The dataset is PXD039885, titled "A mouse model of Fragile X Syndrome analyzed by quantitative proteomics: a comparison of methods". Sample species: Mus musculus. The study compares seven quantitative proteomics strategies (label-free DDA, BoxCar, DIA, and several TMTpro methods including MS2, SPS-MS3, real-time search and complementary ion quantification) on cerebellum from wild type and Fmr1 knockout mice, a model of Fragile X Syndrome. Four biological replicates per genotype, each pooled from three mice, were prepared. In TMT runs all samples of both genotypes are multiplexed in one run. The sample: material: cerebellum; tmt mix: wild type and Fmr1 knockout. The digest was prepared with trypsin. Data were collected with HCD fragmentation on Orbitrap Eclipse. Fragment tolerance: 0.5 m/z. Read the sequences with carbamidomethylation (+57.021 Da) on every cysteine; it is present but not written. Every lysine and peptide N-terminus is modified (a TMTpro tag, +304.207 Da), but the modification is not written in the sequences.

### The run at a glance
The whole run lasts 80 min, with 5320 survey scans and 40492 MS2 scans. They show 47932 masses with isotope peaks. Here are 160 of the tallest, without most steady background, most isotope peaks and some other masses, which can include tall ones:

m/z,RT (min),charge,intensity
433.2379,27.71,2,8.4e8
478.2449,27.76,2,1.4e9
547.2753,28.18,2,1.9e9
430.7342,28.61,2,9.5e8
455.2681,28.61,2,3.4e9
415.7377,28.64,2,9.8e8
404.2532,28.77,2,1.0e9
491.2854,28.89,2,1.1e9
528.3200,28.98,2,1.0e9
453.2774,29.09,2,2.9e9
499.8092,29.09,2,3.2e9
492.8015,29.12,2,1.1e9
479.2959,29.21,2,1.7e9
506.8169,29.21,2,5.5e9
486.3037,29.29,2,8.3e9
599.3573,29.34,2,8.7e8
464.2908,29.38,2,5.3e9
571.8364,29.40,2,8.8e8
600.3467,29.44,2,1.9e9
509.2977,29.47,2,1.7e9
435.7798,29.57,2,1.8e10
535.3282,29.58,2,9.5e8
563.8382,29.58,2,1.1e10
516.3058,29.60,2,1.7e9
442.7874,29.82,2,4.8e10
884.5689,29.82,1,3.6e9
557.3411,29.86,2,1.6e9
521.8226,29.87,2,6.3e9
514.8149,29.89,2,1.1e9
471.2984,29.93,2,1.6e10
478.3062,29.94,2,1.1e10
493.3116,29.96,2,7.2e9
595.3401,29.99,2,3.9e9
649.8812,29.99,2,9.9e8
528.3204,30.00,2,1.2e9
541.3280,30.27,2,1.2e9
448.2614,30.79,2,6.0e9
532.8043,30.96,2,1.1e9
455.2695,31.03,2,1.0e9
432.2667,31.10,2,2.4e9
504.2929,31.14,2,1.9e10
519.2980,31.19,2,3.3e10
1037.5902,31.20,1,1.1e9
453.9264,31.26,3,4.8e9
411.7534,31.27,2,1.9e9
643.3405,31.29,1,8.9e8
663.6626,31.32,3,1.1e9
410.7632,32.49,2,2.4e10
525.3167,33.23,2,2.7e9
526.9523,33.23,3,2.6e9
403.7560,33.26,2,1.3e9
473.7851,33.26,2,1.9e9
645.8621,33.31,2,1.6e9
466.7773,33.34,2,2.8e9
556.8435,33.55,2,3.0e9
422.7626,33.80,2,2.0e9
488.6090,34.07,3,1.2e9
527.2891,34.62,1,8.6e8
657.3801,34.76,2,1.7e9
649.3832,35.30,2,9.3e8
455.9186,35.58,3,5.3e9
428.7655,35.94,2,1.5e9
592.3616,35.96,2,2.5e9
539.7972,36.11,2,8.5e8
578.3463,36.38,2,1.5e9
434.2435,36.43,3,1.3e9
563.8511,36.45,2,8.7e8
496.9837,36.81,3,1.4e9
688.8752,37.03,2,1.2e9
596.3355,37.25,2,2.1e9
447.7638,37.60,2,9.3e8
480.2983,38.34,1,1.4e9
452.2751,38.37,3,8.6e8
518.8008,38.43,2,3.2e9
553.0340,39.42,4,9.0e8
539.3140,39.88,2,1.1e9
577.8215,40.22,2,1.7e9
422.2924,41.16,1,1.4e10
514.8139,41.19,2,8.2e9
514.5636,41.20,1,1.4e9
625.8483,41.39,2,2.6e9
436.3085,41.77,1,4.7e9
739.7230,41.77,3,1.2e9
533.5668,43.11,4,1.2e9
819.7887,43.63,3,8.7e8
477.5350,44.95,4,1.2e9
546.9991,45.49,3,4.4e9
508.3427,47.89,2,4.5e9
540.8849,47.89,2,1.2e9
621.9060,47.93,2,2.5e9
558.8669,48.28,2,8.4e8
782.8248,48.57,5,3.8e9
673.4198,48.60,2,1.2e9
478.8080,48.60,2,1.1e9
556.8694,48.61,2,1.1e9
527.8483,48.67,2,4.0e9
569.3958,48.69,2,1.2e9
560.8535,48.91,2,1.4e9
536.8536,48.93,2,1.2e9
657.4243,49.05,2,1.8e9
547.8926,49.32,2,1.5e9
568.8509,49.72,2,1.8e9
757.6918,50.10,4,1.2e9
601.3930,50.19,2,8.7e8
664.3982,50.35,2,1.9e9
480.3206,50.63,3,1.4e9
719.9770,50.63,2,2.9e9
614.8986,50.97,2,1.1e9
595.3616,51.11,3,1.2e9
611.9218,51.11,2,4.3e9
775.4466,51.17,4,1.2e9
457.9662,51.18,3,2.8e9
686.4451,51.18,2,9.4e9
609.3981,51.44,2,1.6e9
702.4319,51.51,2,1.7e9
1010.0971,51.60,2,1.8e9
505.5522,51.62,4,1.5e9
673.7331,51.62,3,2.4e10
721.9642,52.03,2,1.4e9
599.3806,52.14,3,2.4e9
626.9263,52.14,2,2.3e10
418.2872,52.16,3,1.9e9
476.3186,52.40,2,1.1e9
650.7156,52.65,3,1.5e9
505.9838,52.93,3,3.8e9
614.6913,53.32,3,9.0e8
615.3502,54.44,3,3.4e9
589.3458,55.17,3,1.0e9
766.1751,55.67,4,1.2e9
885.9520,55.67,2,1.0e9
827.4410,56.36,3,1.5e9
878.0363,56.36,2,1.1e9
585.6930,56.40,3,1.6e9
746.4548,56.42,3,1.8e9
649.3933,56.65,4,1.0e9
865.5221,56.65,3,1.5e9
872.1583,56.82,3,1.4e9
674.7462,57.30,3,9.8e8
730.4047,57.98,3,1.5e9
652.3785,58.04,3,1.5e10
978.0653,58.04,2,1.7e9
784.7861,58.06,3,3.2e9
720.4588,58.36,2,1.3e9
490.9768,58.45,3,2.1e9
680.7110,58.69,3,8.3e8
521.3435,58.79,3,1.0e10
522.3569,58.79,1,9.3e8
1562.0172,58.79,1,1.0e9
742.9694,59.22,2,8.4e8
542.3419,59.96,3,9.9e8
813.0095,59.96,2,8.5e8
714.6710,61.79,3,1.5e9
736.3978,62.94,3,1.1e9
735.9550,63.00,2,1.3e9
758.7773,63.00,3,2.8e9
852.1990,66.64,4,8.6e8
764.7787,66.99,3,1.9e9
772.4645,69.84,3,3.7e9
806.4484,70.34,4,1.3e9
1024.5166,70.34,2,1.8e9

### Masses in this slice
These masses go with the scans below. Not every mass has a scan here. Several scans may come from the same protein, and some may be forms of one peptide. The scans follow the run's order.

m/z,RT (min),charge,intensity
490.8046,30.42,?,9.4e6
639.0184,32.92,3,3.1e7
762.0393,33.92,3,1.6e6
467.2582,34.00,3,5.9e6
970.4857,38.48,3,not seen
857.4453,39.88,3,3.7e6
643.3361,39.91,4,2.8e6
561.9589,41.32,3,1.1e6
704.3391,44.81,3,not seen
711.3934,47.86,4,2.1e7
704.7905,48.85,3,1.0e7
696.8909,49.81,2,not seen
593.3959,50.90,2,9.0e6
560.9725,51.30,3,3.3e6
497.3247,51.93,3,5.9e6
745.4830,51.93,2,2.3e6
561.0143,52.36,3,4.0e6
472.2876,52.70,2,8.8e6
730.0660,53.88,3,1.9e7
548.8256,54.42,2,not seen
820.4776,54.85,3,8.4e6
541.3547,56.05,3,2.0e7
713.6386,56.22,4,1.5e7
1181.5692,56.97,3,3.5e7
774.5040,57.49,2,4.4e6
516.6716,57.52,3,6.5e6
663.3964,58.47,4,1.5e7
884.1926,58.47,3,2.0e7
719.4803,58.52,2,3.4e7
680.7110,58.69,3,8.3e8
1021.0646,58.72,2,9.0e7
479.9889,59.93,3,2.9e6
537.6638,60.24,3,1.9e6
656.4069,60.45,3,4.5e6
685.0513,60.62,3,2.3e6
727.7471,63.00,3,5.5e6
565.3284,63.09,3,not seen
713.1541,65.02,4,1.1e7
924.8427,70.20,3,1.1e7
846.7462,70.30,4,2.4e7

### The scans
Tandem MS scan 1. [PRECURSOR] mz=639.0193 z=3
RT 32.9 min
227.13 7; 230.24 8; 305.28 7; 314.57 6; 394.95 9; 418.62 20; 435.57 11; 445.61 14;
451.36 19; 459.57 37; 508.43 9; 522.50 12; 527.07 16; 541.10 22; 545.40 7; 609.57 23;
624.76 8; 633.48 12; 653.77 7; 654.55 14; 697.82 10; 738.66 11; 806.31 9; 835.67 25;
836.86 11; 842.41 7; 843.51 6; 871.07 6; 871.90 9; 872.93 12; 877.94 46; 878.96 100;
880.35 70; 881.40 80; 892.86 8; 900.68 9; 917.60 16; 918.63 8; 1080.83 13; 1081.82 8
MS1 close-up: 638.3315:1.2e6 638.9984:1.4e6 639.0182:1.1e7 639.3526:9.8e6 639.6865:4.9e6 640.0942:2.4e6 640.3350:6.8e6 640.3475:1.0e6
Assigned peaks: [(459.57, "b5 2+"), (835.67, "y5"), (609.57, "y3"), (541.10, "b6 2+"), (418.62, "y5 2+"), (451.36, "y1"), (917.60, "b5"), (1080.83, "b6"), (522.50, "y2"), (633.48, "p-H2O 3+"), (836.86, "y5 13C"), (738.66, "y4"), (697.82, "b9 2+"), (394.95, "b4 2+"), (918.63, "b5 13C"), (1081.82, "b6 13C"), (545.40, "b2-NH3"), (305.28, "y3 2+")]
Putative peptide: RTPEEYPESAK
Probability correct: 99%

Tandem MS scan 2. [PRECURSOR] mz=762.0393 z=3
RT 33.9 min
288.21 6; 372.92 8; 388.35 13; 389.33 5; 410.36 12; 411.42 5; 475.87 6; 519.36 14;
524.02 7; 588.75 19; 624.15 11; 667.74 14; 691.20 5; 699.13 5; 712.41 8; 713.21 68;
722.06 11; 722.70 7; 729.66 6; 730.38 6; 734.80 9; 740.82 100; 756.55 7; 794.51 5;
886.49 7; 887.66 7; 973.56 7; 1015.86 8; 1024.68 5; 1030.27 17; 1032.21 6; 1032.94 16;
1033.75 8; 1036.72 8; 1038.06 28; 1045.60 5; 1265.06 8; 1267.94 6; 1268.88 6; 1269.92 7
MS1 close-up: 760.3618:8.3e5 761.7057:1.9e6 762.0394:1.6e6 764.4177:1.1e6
Assigned peaks: no ion series assigned
Putative peptide: no confident match

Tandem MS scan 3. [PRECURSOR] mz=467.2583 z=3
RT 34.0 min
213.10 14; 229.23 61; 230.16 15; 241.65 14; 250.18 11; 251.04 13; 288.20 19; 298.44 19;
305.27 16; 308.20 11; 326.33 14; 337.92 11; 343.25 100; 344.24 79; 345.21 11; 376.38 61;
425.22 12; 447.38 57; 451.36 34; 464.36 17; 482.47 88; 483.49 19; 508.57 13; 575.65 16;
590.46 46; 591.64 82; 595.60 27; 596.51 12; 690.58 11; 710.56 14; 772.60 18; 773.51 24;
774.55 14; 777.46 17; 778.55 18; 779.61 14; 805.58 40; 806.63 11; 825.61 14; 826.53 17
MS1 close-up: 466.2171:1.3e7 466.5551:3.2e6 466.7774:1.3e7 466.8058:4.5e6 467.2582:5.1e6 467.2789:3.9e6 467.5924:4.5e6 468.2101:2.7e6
Assigned peaks: [(482.47, "y4"), (376.38, "b1"), (447.38, "b2"), (805.58, "b5"), (595.60, "y5"), (298.44, "y5 2+"), (483.49, "y4 13C"), (288.20, "y2"), (464.36, "y4-H2O"), (575.65, "b3"), (710.56, "y6"), (825.61, "y7"), (596.51, "y5 13C"), (690.58, "b4"), (806.63, "b5 13C")]
Putative peptide: AAQDDLGHLR
Probability correct: 99%

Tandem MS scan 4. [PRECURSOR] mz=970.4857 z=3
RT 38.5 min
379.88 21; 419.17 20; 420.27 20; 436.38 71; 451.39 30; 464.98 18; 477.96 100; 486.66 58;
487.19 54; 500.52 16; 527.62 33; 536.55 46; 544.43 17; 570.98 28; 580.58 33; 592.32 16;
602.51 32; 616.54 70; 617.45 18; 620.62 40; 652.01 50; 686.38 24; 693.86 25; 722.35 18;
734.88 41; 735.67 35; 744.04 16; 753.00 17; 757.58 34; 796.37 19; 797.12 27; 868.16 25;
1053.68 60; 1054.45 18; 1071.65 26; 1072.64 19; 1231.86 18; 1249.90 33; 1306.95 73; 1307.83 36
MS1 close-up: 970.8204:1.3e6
Assigned peaks: [(1306.95, "y10"), (436.38, "b5 2+"), (616.54, "b8 2+"), (1053.68, "y7"), (487.19, "b6 2+"), (652.01, "b9 2+"), (536.55, "b7 2+"), (620.62, "b3"), (1307.83, "y10 13C"), (757.58, "b4"), (1249.90, "y9"), (580.58, "y2"), (602.51, "b3-H2O"), (451.39, "y1"), (1071.65, "b7"), (796.37, "y4 or y13-NH3 2+"), (1072.64, "b7 13C"), (1231.86, "b8 or y9-H2O"), (753.00, "b11 2+"), (744.04, "b11-H2O 2+")]
Putative peptide: DAEHNTVCATTVGPVGEASEEK
Probability correct: 99%

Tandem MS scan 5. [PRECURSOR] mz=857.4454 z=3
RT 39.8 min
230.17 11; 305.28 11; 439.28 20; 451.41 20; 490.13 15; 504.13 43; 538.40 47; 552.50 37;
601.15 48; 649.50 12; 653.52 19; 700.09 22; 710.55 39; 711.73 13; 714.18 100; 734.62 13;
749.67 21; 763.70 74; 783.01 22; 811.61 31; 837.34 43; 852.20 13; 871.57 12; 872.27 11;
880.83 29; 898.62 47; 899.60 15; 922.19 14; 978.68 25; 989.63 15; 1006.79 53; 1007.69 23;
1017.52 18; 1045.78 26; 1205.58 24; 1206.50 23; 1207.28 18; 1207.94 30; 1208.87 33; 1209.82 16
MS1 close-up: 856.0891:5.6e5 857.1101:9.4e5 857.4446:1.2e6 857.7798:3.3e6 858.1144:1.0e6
Assigned peaks: [(714.18, "b10 2+"), (763.70, "b11 2+"), (1006.79, "b6"), (601.15, "b8 2+"), (898.62, "y6"), (538.40, "y2"), (837.34, "b12 2+"), (504.13, "b6 2+"), (710.55, "y4"), (552.50, "b7 2+"), (811.61, "y5"), (880.83, "b13 2+"), (1045.78, "y7"), (978.68, "a6"), (1007.69, "b6 13C"), (783.01, "y12 2+"), (439.28, "b5 2+"), (451.41, "y1"), (653.52, "y3"), (989.63, "b6-NH3"), (899.60, "y6 13C"), (922.19, "b14-H2O 2+"), (734.62, "y11 2+"), (711.73, "y4 13C"), (871.57, "b13-H2O 2+"), (649.50, "b9 2+")]
Putative peptide: TERGEEPPPEVFSTGDSK
Probability correct: 99%

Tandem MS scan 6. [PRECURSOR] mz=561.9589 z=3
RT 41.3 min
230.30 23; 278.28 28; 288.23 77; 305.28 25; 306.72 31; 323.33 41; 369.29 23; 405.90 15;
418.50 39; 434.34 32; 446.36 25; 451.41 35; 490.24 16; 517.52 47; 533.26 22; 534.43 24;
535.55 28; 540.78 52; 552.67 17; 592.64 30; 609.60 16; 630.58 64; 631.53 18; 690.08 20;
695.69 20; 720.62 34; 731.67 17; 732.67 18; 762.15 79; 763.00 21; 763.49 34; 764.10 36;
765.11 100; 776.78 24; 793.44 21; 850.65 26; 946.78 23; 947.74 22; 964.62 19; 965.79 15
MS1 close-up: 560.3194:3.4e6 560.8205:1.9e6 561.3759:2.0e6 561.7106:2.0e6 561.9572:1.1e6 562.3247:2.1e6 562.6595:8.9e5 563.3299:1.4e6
Assigned peaks: [(288.23, "y2"), (630.58, "y5"), (517.52, "y4"), (720.62, "b4"), (434.34, "b1"), (592.64, "b3"), (535.55, "b2"), (850.65, "y7"), (446.36, "b6 2+"), (690.08, "b10-H2O 2+"), (964.62, "y8"), (631.53, "y5 13C")]
Putative peptide: ETGQNGYLNDIR
Probability correct: 99%

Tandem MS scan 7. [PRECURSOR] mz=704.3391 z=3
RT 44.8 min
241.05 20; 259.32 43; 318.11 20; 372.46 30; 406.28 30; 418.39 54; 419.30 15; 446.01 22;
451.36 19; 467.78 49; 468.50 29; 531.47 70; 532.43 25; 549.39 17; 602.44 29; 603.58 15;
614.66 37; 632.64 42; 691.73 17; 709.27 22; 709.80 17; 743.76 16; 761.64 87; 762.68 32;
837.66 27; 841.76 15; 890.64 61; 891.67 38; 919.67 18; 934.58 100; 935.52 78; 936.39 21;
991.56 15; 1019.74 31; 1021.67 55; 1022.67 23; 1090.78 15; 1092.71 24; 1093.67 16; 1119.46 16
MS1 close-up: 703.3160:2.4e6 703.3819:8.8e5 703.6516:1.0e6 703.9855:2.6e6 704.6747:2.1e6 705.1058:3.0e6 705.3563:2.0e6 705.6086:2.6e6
Assigned peaks: [(934.58, "y7"), (761.64, "b4"), (531.47, "b2"), (890.64, "b5"), (1021.67, "y8"), (418.39, "b1"), (467.78, "y7 2+"), (632.64, "b3"), (891.67, "b5 13C"), (614.66, "b3-H2O"), (762.68, "b4 13C"), (1019.74, "b6"), (602.44, "y10-H2O 2+"), (532.43, "b2 13C"), (1092.71, "y9"), (1022.67, "y8 13C"), (446.01, "b5 2+"), (709.27, "y5"), (549.39, "y4"), (743.76, "b4-H2O"), (1093.67, "y9 13C"), (1090.78, "b7"), (419.30, "b1 13C")]
Putative peptide: ILTEEEASPQCQMDR
Probability correct: 99%

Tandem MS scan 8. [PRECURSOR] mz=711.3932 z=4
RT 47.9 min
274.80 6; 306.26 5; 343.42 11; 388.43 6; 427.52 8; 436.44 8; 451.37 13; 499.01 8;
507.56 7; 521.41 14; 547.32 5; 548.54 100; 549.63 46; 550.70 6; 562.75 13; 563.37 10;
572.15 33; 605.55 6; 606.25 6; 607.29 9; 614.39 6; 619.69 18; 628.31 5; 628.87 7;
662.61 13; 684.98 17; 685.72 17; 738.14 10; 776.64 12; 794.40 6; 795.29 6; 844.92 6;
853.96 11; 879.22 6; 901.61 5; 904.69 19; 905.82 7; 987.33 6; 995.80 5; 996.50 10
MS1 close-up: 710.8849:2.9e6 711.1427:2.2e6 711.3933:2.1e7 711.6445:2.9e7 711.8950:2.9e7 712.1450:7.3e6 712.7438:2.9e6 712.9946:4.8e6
Assigned peaks: [(548.54, "y2"), (549.63, "y2 13C"), (572.15, "b7 2+"), (904.69, "b5"), (619.69, "b8-H2O 2+"), (684.98, "b9 2+"), (685.72, "y3"), (521.41, "a2 or b6 2+"), (451.37, "y1"), (662.61, "b3"), (776.64, "b4"), (853.96, "y5"), (343.42, "y3 2+"), (738.14, "y11 2+"), (607.29, "y9 2+"), (436.44, "b1"), (427.52, "y5 2+"), (905.82, "b5 13C"), (844.92, "b12 2+"), (879.22, "b13-H2O 2+"), (995.80, "b15 2+"), (901.61, "y14 2+")]
Putative peptide: MLINQHTLIFDGSTNPAHPK
Probability correct: 99%

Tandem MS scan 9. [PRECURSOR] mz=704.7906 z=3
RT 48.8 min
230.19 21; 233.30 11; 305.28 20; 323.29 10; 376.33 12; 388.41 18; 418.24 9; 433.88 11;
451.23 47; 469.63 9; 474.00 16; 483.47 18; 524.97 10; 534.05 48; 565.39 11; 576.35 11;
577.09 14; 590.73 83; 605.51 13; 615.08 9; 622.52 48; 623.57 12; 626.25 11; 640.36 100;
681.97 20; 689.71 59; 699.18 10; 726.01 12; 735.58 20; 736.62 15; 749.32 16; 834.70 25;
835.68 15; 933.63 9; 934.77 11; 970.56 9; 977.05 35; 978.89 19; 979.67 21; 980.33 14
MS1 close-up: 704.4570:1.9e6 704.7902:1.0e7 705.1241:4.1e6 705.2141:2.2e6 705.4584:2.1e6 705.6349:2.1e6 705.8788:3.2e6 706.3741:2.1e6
Assigned peaks: [(640.36, "b6 2+"), (590.73, "b5 2+"), (689.71, "b7 2+"), (622.52, "y3"), (534.05, "b4 2+"), (451.23, "y1"), (834.70, "y5"), (735.58, "y4"), (483.47, "b3 2+"), (835.68, "y5 13C"), (605.51, "y3-NH3"), (623.57, "y3 13C"), (433.88, "b2 2+"), (565.39, "y2"), (699.18, "p-H2O 3+"), (418.24, "y5 2+"), (933.63, "y6")]
Putative peptide: KEVTIVVLGNK
Probability correct: 99%

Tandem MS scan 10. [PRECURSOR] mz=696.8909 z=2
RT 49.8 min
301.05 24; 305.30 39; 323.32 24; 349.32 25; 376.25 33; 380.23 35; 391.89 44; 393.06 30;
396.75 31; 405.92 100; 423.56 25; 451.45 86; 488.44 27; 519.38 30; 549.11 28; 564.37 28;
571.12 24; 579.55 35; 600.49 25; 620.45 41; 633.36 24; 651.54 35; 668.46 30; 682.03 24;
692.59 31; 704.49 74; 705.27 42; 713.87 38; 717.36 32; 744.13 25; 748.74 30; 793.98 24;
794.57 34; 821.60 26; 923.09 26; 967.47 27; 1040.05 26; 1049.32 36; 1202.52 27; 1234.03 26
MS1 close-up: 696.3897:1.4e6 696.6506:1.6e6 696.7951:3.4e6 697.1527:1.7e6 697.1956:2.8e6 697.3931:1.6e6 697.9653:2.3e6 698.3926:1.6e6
Assigned peaks: no ion series assigned
Putative peptide: unknown

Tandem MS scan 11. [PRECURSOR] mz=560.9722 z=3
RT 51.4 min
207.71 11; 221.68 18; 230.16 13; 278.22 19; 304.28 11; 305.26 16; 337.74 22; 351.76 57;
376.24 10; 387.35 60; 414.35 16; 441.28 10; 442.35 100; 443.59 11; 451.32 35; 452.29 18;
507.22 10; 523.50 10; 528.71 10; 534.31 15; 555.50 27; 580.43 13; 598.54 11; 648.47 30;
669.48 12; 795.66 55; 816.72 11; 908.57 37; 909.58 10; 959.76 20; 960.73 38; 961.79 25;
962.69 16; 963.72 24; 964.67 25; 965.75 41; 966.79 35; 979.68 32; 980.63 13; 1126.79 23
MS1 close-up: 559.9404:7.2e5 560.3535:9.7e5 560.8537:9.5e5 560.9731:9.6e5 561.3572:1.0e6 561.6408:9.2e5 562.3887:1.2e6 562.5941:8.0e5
Assigned peaks: [(442.35, "b1"), (387.35, "b4 2+"), (351.76, "b3 2+"), (795.66, "y6"), (908.57, "y7"), (979.68, "y8"), (648.47, "y5"), (1126.79, "y9"), (278.22, "b2 2+"), (221.68, "b1 2+"), (414.35, "a1"), (534.31, "y4"), (980.63, "y8 13C"), (304.28, "y2"), (909.58, "y7 13C")]
Putative peptide: HIFALFNTEQ[+0.9840]R
Probability correct: 90%
Could also be: HIFALFN[+0.9840]TEQR (5%)

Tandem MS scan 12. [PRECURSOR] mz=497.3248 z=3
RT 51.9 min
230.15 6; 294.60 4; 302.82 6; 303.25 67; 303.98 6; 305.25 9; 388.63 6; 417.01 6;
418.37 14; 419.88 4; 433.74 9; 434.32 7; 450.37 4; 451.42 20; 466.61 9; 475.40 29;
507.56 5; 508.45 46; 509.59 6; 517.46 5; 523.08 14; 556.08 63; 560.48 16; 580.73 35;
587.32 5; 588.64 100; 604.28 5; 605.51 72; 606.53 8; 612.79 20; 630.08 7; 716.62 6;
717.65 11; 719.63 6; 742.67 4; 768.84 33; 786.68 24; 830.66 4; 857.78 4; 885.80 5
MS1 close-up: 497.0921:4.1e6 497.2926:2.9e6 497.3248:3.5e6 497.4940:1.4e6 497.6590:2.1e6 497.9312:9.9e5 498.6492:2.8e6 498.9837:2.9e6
Assigned peaks: [(588.64, "b3"), (605.51, "y3"), (303.25, "y3 2+"), (508.45, "y2"), (475.40, "b2"), (786.68, "b5"), (451.42, "y1"), (560.48, "a3"), (418.37, "b1"), (606.53, "y3 13C"), (509.59, "y2 13C"), (885.80, "b6")]
Putative peptide: LGIPTVPGK
Probability correct: 99%

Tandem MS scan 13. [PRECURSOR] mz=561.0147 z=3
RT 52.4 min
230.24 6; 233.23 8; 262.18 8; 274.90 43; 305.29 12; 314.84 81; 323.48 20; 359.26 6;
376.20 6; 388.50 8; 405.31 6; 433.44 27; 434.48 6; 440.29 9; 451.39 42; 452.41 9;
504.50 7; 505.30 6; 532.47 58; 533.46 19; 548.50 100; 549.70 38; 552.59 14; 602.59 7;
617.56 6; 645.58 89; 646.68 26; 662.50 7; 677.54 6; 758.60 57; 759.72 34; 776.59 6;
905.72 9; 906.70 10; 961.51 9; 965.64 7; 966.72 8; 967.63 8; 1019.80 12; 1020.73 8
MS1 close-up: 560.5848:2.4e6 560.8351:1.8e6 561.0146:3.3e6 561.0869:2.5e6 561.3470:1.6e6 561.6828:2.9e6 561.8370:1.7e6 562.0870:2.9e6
Assigned peaks: [(548.50, "y2"), (645.58, "b3"), (532.47, "b2"), (758.60, "b4"), (274.90, "y2 2+"), (451.39, "y1"), (759.72, "b4 13C"), (433.44, "b1 or y1-H2O"), (646.68, "b3 13C"), (323.48, "b3 2+"), (533.46, "b2 13C"), (1019.80, "b6"), (905.72, "b5"), (452.41, "y1 13C"), (1020.73, "b6 13C"), (504.50, "a2"), (662.50, "y3"), (617.56, "a3"), (776.59, "y4"), (405.31, "a1")]
Putative peptide: QVLLFNNPK
Probability correct: 99%

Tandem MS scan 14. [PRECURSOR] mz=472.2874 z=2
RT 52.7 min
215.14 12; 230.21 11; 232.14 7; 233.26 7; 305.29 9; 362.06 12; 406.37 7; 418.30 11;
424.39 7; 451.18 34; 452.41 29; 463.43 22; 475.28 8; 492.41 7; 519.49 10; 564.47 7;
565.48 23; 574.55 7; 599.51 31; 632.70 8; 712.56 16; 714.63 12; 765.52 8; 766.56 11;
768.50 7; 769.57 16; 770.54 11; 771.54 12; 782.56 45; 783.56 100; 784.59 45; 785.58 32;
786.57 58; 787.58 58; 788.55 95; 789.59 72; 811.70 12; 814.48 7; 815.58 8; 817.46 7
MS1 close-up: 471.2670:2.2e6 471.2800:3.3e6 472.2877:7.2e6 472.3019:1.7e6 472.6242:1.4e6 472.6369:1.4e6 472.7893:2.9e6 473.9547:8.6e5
Assigned peaks: no ion series assigned
Putative peptide: none found

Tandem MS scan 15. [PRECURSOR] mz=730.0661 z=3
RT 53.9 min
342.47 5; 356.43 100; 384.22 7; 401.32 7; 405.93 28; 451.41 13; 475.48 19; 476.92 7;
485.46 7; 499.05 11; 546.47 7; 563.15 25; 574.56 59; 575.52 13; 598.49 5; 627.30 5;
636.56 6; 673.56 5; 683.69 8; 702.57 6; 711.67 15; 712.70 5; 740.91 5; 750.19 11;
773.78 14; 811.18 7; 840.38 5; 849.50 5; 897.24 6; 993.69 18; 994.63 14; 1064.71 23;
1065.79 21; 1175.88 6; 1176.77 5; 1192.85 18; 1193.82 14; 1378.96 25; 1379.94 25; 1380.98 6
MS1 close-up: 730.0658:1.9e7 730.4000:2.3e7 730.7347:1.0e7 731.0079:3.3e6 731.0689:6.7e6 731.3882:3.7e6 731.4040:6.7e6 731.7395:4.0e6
Assigned peaks: [(356.43, "b4 2+"), (574.56, "b3"), (405.93, "b5 2+"), (563.15, "b7 2+"), (1378.96, "y12"), (1379.94, "y12 13C"), (1064.71, "y10"), (475.48, "b2"), (1192.85, "y11"), (993.69, "y9"), (711.67, "b4"), (994.63, "y9 13C"), (1193.82, "y11 13C"), (575.52, "b3 13C"), (499.05, "b6 2+"), (683.69, "a4"), (401.32, "y3"), (546.47, "a3"), (485.46, "y4-NH3"), (702.57, "y6"), (712.70, "b4 13C"), (849.50, "y7"), (627.30, "b9 2+")]
Putative peptide: GLVHVWQAGSFSLTPER
Probability correct: 99%

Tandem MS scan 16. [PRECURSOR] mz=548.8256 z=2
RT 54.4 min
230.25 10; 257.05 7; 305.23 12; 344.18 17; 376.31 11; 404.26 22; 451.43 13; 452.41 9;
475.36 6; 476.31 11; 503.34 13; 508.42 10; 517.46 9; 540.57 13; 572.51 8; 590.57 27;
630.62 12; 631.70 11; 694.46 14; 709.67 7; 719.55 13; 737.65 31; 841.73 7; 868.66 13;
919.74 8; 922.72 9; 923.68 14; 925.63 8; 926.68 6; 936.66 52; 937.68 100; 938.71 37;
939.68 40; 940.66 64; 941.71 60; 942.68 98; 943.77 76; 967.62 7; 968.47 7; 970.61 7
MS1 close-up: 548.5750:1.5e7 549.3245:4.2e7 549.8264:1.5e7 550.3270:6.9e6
Assigned peaks: [(404.26, "b1"), (376.31, "a1 or y4"), (922.72, "b7")]
Putative peptide: VAFVSGGR
Probability correct: 90%

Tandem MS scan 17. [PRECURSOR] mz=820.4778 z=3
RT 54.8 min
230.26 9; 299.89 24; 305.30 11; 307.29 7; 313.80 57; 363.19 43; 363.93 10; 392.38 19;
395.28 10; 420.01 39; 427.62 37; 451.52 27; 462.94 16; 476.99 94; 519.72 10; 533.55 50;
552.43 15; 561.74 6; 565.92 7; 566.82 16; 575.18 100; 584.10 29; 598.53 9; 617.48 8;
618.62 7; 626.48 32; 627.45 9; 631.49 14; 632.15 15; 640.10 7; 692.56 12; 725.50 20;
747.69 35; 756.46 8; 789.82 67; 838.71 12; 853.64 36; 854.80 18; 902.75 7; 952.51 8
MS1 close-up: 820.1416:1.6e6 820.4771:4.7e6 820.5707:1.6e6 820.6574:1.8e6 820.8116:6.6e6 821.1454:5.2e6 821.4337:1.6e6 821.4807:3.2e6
Assigned peaks: [(575.18, "b8-H2O 2+"), (476.99, "b6 2+"), (313.80, "b3 2+"), (533.55, "b7 2+"), (363.19, "b4 2+"), (420.01, "b5 2+"), (427.62, "y5 2+"), (853.64, "y5"), (747.69, "b11 2+"), (626.48, "b3"), (584.10, "b8 2+"), (451.52, "y1"), (725.50, "b4"), (392.38, "b1"), (854.80, "y5 13C"), (552.43, "y2"), (631.49, "b9-H2O 2+"), (838.71, "b5"), (627.45, "b3 13C"), (598.53, "a3"), (756.46, "y4")]
Putative peptide: SPHVLNLTLVDLPGM[+15.9949]TK
Probability correct: 98%

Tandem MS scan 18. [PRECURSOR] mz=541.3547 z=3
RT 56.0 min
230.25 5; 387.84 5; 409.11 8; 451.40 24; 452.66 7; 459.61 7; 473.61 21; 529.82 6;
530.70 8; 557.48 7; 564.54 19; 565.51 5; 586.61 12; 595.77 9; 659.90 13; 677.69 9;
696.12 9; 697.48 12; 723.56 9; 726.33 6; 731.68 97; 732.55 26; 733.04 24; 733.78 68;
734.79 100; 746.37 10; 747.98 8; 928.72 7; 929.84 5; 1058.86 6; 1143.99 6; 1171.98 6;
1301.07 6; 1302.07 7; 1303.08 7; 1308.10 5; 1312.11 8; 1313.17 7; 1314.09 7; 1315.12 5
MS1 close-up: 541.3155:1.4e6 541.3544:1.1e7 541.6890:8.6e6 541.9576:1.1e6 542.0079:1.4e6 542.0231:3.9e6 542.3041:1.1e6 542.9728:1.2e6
Assigned peaks: [(451.40, "y1"), (473.61, "b5 2+"), (564.54, "y2"), (586.61, "b7 2+"), (677.69, "y3"), (409.11, "b4 2+"), (928.72, "b5-NH3"), (459.61, "y5-H2O 2+"), (557.48, "b2-NH3"), (1171.98, "b7"), (529.82, "b6 2+"), (1058.86, "b6"), (565.51, "y2 13C"), (929.84, "b5-NH3 13C")]
Putative peptide: RLLEELLK
Probability correct: 95%

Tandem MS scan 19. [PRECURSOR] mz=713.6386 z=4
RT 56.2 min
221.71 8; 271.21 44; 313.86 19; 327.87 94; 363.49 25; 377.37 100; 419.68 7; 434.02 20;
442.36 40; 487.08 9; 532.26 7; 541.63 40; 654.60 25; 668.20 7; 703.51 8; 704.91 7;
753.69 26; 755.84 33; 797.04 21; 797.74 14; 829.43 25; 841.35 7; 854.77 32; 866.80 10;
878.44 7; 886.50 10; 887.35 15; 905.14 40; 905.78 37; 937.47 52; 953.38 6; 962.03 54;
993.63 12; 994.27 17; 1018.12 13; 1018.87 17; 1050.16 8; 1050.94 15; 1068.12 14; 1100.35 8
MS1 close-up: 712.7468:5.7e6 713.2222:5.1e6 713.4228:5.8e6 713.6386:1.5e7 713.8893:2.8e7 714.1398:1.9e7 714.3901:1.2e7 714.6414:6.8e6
Assigned peaks: [(377.37, "b4 2+"), (327.87, "b3 2+"), (271.21, "b2 2+"), (541.63, "b2"), (442.36, "b1"), (755.84, "y14 2+"), (753.69, "b4"), (654.60, "b3"), (434.02, "b5 2+"), (993.63, "y18 2+"), (866.80, "b5"), (886.50, "y16 2+"), (487.08, "y9 2+"), (1050.16, "y19 2+"), (221.71, "b1 2+")]
Putative peptide: HVLVILTDM[+15.9949]SSYAEALREVSAAR
Probability correct: 90%

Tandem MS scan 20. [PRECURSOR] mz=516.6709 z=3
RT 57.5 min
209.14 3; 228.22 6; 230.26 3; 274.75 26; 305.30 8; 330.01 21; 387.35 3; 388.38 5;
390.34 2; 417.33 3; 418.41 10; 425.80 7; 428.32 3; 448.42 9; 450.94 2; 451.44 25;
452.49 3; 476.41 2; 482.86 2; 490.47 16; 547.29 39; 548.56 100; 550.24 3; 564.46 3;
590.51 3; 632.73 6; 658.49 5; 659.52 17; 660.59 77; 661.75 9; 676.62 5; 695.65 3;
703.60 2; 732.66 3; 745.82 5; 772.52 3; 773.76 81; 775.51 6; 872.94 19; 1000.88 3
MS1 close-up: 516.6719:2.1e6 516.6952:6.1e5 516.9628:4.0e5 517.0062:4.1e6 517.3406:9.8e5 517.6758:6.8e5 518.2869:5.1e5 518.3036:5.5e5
Assigned peaks: [(548.56, "y2"), (773.76, "b4"), (660.59, "b3"), (451.44, "y1"), (659.52, "y3-NH3"), (418.41, "b1"), (661.75, "b3 13C"), (775.51, "y4"), (658.49, "y3-H2O"), (388.38, "y4 2+"), (676.62, "y3"), (452.49, "y1 13C"), (1000.88, "b6"), (387.35, "b4 2+")]
Putative peptide: LELLVQPK
Probability correct: 99%

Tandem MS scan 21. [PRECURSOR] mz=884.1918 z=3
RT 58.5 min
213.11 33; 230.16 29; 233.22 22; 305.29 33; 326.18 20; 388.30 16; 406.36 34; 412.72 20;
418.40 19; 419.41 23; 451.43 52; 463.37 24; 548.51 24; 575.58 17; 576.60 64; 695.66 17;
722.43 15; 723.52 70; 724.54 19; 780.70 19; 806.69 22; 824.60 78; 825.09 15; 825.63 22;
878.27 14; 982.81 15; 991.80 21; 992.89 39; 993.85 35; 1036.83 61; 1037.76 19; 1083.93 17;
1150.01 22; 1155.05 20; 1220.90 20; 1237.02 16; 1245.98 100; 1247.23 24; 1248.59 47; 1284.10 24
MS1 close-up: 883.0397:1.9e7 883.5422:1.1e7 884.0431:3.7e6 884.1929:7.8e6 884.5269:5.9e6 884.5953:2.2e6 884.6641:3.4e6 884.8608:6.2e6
Assigned peaks: [(824.60, "b5"), (723.52, "b4"), (576.60, "b3"), (1036.83, "b7"), (451.43, "y1"), (406.36, "b1"), (548.51, "a3"), (463.37, "b2"), (1284.10, "y6"), (806.69, "b5-H2O"), (1150.01, "b8"), (1220.90, "b9"), (1155.05, "y5"), (1037.76, "b7 13C"), (724.54, "b4 13C"), (575.58, "b8 2+"), (695.66, "a4"), (1083.93, "y4"), (982.81, "y3")]
Putative peptide: TGLFTPDLAFEATVKK
Probability correct: 99%

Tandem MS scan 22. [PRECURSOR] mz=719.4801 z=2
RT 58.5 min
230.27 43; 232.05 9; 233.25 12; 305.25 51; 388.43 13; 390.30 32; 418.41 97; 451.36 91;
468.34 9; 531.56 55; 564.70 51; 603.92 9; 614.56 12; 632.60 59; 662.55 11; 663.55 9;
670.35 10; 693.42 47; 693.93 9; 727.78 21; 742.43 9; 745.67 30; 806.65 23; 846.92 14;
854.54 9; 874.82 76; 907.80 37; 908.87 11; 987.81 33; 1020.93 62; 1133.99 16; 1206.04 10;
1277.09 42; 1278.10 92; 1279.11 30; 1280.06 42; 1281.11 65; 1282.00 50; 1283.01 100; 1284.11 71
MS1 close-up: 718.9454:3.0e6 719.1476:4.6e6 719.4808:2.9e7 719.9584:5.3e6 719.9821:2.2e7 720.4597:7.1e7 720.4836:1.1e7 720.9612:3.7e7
Assigned peaks: [(418.41, "b1"), (451.36, "y1"), (874.82, "b5"), (1020.93, "y6"), (632.60, "b3"), (531.56, "b2"), (564.70, "y2"), (693.42, "y3"), (907.80, "y5"), (987.81, "b6"), (390.30, "a1"), (745.67, "b4"), (806.65, "y4"), (727.78, "b4-H2O"), (614.56, "b3-H2O"), (908.87, "y5 13C")]
Putative peptide: ILTIEIK
Probability correct: 50%
Could also be: ILTIELK (50%)

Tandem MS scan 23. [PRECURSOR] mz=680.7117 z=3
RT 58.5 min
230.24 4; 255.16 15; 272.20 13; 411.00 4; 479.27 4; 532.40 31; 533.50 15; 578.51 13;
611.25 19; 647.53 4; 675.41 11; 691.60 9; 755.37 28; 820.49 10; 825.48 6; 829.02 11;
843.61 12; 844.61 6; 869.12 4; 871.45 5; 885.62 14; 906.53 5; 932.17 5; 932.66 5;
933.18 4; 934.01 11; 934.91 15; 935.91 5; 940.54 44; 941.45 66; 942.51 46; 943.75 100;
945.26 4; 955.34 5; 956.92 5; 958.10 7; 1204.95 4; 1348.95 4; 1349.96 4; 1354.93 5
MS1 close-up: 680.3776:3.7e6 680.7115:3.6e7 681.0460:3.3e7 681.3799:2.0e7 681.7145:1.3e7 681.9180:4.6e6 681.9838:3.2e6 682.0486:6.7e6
Assigned peaks: [(532.40, "y4"), (755.37, "b11 2+"), (611.25, "y10 2+"), (934.91, "b6"), (255.16, "y2-NH3"), (533.50, "y4 13C"), (578.51, "b3"), (272.20, "y2"), (843.61, "y7-NH3"), (675.41, "y11 2+"), (820.49, "b5"), (691.60, "b4"), (844.61, "y7-NH3 13C"), (906.53, "a6"), (935.91, "b6 13C"), (1349.96, "y11"), (479.27, "b2"), (647.53, "y5"), (411.00, "b5 2+")]
Putative peptide: SSVLENFVGRDFLPR
Probability correct: 99%

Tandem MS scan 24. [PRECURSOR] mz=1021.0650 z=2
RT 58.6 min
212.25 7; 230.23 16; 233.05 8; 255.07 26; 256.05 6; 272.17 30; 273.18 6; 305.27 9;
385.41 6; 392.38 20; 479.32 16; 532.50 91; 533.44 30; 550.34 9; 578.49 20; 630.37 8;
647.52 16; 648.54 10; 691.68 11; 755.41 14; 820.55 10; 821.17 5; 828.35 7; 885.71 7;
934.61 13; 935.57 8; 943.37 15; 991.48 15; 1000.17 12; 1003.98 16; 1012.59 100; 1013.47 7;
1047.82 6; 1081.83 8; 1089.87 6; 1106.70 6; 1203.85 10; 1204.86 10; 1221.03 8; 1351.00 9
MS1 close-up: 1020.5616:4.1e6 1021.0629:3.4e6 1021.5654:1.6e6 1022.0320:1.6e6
Assigned peaks: [(532.50, "y4"), (533.44, "y4 13C"), (272.17, "y2"), (392.38, "b1"), (578.49, "b3"), (479.32, "b2"), (647.52, "y5"), (934.61, "b6"), (691.68, "b4"), (820.55, "b5"), (1203.85, "y10-NH3"), (550.34, "a3"), (630.37, "y5-NH3"), (1081.83, "b7"), (935.57, "b6 13C"), (1106.70, "y9"), (385.41, "y3")]
Putative peptide: SSVLENFVGRDFLPR at M+1
Probability correct: 99%

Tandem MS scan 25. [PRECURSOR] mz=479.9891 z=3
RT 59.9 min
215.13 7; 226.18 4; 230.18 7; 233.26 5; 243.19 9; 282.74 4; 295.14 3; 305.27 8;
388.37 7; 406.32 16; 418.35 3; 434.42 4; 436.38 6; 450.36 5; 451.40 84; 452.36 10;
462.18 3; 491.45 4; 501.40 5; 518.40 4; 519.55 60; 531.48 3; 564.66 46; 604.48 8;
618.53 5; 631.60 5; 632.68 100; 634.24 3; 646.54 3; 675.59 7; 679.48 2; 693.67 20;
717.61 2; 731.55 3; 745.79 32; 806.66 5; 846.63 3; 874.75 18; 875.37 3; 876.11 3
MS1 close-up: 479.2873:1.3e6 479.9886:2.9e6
Assigned peaks: [(632.68, "b3"), (451.40, "y1"), (564.66, "y2"), (745.79, "b4"), (693.67, "y3"), (874.75, "b5"), (452.36, "y1 13C"), (675.59, "y3-H2O"), (806.66, "y4"), (418.35, "b1"), (531.48, "b2")]
Putative peptide: ILTIEIK
Probability correct: 45%
Could also be: ILTIELK (45%); ITIEILK (5%)

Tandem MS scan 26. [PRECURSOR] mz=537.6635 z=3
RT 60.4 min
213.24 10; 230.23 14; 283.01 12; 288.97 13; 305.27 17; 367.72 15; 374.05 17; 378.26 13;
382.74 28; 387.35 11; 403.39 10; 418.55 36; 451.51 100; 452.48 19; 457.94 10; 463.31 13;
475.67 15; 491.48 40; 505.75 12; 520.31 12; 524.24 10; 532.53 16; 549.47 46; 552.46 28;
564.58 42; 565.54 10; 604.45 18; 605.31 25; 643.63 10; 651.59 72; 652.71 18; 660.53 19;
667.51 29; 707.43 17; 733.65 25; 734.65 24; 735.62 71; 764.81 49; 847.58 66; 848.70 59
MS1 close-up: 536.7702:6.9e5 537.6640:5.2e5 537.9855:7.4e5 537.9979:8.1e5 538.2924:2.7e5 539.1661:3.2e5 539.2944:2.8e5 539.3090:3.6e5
Assigned peaks: [(451.51, "y1"), (651.59, "y3"), (847.58, "b4"), (764.81, "y4"), (564.58, "y2"), (491.48, "b1"), (733.65, "b3"), (452.48, "y1 13C"), (652.71, "y3 13C"), (604.45, "b2"), (374.05, "y4-H2O 2+"), (283.01, "y2 2+"), (565.54, "y2 13C")]
Putative peptide: WLENISLK
Probability correct: 99%

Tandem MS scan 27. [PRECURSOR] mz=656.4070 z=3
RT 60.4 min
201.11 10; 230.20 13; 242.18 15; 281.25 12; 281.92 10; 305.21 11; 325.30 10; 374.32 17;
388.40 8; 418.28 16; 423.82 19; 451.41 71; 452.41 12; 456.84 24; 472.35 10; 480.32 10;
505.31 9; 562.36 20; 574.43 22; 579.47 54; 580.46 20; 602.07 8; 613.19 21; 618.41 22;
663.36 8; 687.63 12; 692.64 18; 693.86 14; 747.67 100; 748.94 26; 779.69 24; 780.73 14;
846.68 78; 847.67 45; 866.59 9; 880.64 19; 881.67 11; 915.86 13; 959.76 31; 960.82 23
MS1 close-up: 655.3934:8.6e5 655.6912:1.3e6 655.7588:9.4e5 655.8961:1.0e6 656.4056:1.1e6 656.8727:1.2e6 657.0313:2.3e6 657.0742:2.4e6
Assigned peaks: [(747.67, "b4"), (846.68, "b5"), (451.41, "y1"), (579.47, "y2"), (847.67, "b5 13C"), (959.76, "b6"), (779.69, "y4"), (960.82, "b6 13C"), (618.41, "b3"), (580.46, "y2 13C"), (880.64, "y5"), (692.64, "y3"), (418.28, "b1"), (780.73, "y4 13C"), (452.41, "y1 13C"), (881.67, "y5 13C"), (480.32, "b6 2+")]
Putative peptide: LSIEVLQTSLQK
Probability correct: 99%

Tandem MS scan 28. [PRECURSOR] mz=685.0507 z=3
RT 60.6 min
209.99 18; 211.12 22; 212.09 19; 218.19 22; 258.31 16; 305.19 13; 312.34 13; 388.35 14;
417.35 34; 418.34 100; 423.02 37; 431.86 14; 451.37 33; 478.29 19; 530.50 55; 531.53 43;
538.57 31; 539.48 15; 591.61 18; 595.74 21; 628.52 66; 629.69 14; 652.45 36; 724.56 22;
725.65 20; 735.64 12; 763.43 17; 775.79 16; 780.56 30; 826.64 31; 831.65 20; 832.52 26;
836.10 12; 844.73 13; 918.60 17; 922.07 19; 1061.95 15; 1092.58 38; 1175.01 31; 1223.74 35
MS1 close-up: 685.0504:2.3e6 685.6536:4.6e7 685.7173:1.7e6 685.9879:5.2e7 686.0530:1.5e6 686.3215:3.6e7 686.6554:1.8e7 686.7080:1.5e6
Assigned peaks: [(418.34, "b1"), (628.52, "b3"), (826.64, "b13 2+"), (218.19, "y2"), (918.60, "b15 2+"), (258.31, "b2 2+"), (629.69, "b3 13C"), (388.35, "b4 2+")]
Putative peptide: IPIFSAAGLPHNEIAAQ
Probability correct: 99%

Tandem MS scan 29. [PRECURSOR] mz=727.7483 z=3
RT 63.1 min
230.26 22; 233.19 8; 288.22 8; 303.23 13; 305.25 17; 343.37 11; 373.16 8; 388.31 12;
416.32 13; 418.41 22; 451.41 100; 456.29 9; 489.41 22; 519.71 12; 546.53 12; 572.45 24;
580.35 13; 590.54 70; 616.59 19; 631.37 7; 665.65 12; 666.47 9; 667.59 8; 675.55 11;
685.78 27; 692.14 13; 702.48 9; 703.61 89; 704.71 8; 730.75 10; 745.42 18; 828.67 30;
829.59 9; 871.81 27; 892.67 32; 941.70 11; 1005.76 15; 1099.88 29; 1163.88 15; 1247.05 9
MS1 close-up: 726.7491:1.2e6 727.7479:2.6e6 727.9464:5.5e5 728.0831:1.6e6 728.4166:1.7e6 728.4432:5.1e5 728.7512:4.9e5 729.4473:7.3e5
Assigned peaks: [(703.61, "b4"), (590.54, "b3"), (892.67, "y7"), (871.81, "b6"), (572.45, "b3-H2O"), (489.41, "b2"), (418.41, "b1"), (616.59, "y5"), (745.42, "y6"), (1005.76, "y8"), (1163.88, "y10"), (303.23, "y2"), (416.32, "y3"), (675.55, "a4"), (373.16, "y6 2+"), (704.71, "b4 13C")]
Putative peptide: IATIPAFGTIM[+15.9949]ETVIQR
Probability correct: 99%

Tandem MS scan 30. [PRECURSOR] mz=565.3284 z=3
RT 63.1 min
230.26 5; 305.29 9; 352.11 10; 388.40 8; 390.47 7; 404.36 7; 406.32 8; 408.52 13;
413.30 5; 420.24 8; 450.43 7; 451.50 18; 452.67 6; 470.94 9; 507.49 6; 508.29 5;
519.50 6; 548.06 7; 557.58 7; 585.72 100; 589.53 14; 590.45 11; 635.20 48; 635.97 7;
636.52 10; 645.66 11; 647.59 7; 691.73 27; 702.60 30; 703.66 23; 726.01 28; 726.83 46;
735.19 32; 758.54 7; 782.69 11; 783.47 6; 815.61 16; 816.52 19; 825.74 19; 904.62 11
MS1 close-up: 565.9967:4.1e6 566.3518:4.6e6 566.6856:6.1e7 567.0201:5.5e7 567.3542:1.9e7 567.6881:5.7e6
Assigned peaks: no ion series assigned
Putative peptide: unknown

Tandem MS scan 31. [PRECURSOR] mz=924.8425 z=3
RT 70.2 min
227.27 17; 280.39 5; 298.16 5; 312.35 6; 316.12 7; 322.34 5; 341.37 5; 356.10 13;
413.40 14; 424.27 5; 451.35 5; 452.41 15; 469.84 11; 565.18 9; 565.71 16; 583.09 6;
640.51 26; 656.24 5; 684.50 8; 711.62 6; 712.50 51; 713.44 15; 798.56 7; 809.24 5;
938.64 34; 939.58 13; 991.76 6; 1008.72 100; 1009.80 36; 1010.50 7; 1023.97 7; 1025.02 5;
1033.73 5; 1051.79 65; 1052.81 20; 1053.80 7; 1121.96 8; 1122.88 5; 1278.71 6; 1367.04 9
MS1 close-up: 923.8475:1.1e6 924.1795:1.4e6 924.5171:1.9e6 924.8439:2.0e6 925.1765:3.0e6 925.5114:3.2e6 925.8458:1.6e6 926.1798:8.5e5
Assigned peaks: [(1008.72, "y10"), (1051.79, "b6"), (712.50, "b3"), (1009.80, "y10 13C"), (938.64, "b5"), (640.51, "y6"), (1052.81, "b6 13C"), (565.71, "b2"), (452.41, "b1"), (713.44, "b3 13C"), (413.40, "y4-NH3"), (939.58, "b5 13C"), (469.84, "b5 2+"), (1367.04, "y14"), (1121.96, "y11"), (798.56, "y8"), (711.62, "y7"), (991.76, "y10-NH3"), (1122.88, "y11 13C"), (1033.73, "b6-H2O"), (424.27, "a1")]
Putative peptide: FLFPELPEEGSTIPLSAPLPTGR
Probability correct: 99%

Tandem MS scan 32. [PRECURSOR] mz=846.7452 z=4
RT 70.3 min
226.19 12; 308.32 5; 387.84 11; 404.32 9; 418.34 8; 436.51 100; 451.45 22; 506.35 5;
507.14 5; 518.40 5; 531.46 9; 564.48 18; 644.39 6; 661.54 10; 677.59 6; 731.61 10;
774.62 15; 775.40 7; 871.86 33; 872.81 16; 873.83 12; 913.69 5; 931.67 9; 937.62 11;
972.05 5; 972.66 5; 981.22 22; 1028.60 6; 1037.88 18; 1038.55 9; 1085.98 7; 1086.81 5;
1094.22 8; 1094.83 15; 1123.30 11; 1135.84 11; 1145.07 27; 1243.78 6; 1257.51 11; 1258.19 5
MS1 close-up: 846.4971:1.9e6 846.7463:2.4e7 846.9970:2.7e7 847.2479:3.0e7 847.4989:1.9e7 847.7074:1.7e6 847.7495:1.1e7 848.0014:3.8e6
Assigned peaks: [(436.51, "y5 2+"), (871.86, "y5"), (1145.07, "b18 2+"), (981.22, "b15 2+"), (451.45, "y1"), (564.48, "y2"), (1037.88, "b16 2+"), (872.81, "y5 13C"), (774.62, "y4"), (226.19, "y1 2+"), (387.84, "y4 2+"), (937.62, "b14 2+"), (1257.51, "b20 2+"), (1135.84, "b18-H2O 2+"), (731.61, "b4"), (404.32, "b1"), (931.67, "b6"), (1094.22, "b17 2+"), (677.59, "y3"), (1243.78, "b9-NH3"), (1028.60, "b16-H2O 2+"), (972.05, "b15-H2O 2+"), (913.69, "b6-H2O")]
Putative peptide: VLVDSLVDDDRTLQSLLTPQPPLLK
Probability correct: 99%

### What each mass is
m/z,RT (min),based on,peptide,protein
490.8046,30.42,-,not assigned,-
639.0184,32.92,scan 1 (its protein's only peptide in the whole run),RTPEEYPESAK,Ddah1 (rests on one peptide)
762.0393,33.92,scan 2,not assigned,-
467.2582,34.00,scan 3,AAQDDLGHLR,Rabep1
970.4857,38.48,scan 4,DAEHNTVCATTVGPVGEASEEK,Son
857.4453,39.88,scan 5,TERGEEPPPEVFSTGDSK,Arid1b
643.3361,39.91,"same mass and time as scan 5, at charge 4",TERGEEPPPEVFSTGDSK,Arid1b
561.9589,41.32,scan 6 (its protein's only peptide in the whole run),ETGQNGYLNDIR,R3hdm2 (rests on one peptide)
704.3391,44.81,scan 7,ILTEEEASPQCQMDR,Nckipsd
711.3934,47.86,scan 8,MLINQHTLIFDGSTNPAHPK,Pdk2
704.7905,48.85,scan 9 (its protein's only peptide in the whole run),KEVTIVVLGNK,Nkiras2 (rests on one peptide)
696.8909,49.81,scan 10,not assigned,-
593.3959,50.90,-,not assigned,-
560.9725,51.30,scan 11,HIFALFNTEQ[+0.9840]R (site uncertain),Dnm1
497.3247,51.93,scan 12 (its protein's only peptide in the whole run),LGIPTVPGK,Pick1 (rests on one peptide)
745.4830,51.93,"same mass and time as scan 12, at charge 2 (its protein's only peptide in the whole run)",LGIPTVPGK,Pick1 (rests on one peptide)
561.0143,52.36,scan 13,QVLLFNNPK,Inpp5f
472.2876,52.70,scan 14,not assigned,-
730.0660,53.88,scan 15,GLVHVWQAGSFSLTPER,Als2
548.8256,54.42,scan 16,VAFVSGGR,Kalrn
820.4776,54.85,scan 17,SPHVLNLTLVDLPGM[+15.9949]TK,Dnm1
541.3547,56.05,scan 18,RLLEELLK,Inpp5f
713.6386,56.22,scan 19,HVLVILTDM[+15.9949]SSYAEALREVSAAR,Atp6v1b2 (or a close relative)
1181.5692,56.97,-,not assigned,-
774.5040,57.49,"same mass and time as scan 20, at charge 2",LELLVQPK,Frmd4a (or a close relative)
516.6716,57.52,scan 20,LELLVQPK,Frmd4a (or a close relative)
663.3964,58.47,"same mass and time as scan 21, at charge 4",TGLFTPDLAFEATVKK,a variant or close relative of Dnm1
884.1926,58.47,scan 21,TGLFTPDLAFEATVKK,a variant or close relative of Dnm1
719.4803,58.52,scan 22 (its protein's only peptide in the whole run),ILTIEIK (I or L uncertain),Dnajb4 (rests on one peptide)
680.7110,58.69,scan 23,SSVLENFVGRDFLPR,Dnm1 (or a close relative)
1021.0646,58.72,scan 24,SSVLENFVGRDFLPR at M+1,Dnm1 (or a close relative)
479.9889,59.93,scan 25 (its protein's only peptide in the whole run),ILTIEIK (I or L uncertain),Dnajb4 (rests on one peptide)
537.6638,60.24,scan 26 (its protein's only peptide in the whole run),WLENISLK,Tfb1m (rests on one peptide)
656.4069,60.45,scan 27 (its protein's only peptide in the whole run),LSIEVLQTSLQK,Slc22a6 (rests on one peptide)
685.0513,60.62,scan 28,IPIFSAAGLPHNEIAAQ,Atp6v1b2 (or a close relative)
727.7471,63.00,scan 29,IATIPAFGTIM[+15.9949]ETVIQR,Relch
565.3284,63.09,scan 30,not assigned,-
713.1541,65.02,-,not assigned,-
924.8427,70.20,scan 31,FLFPELPEEGSTIPLSAPLPTGR,Als2
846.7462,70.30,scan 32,VLVDSLVDDDRTLQSLLTPQPPLLK,Nup205

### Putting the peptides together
- Scans 11, 17, 21, 23 and 24: 4 peptides of Dynamin-1 (Dnm1, P39053) or of its close relatives.
- Scans 13 and 18: 2 peptides of Phosphatidylinositide phosphatase SAC2 (Inpp5f, Q8CDA1). These scans cover residues 161-168 and 394-402 of its 1132 residues.
- Scans 15 and 31: 2 peptides of Alsin (Als2, Q920R0). These scans cover residues 18-34 and 1422-1444 of its 1651 residues.
- Scans 19 and 28: 2 peptides of V-type proton ATPase subunit B, brain isoform (Atp6v1b2, P62814). These scans cover residues 189-205 and 292-314 of its 511 residues. Each could also come from a close relative.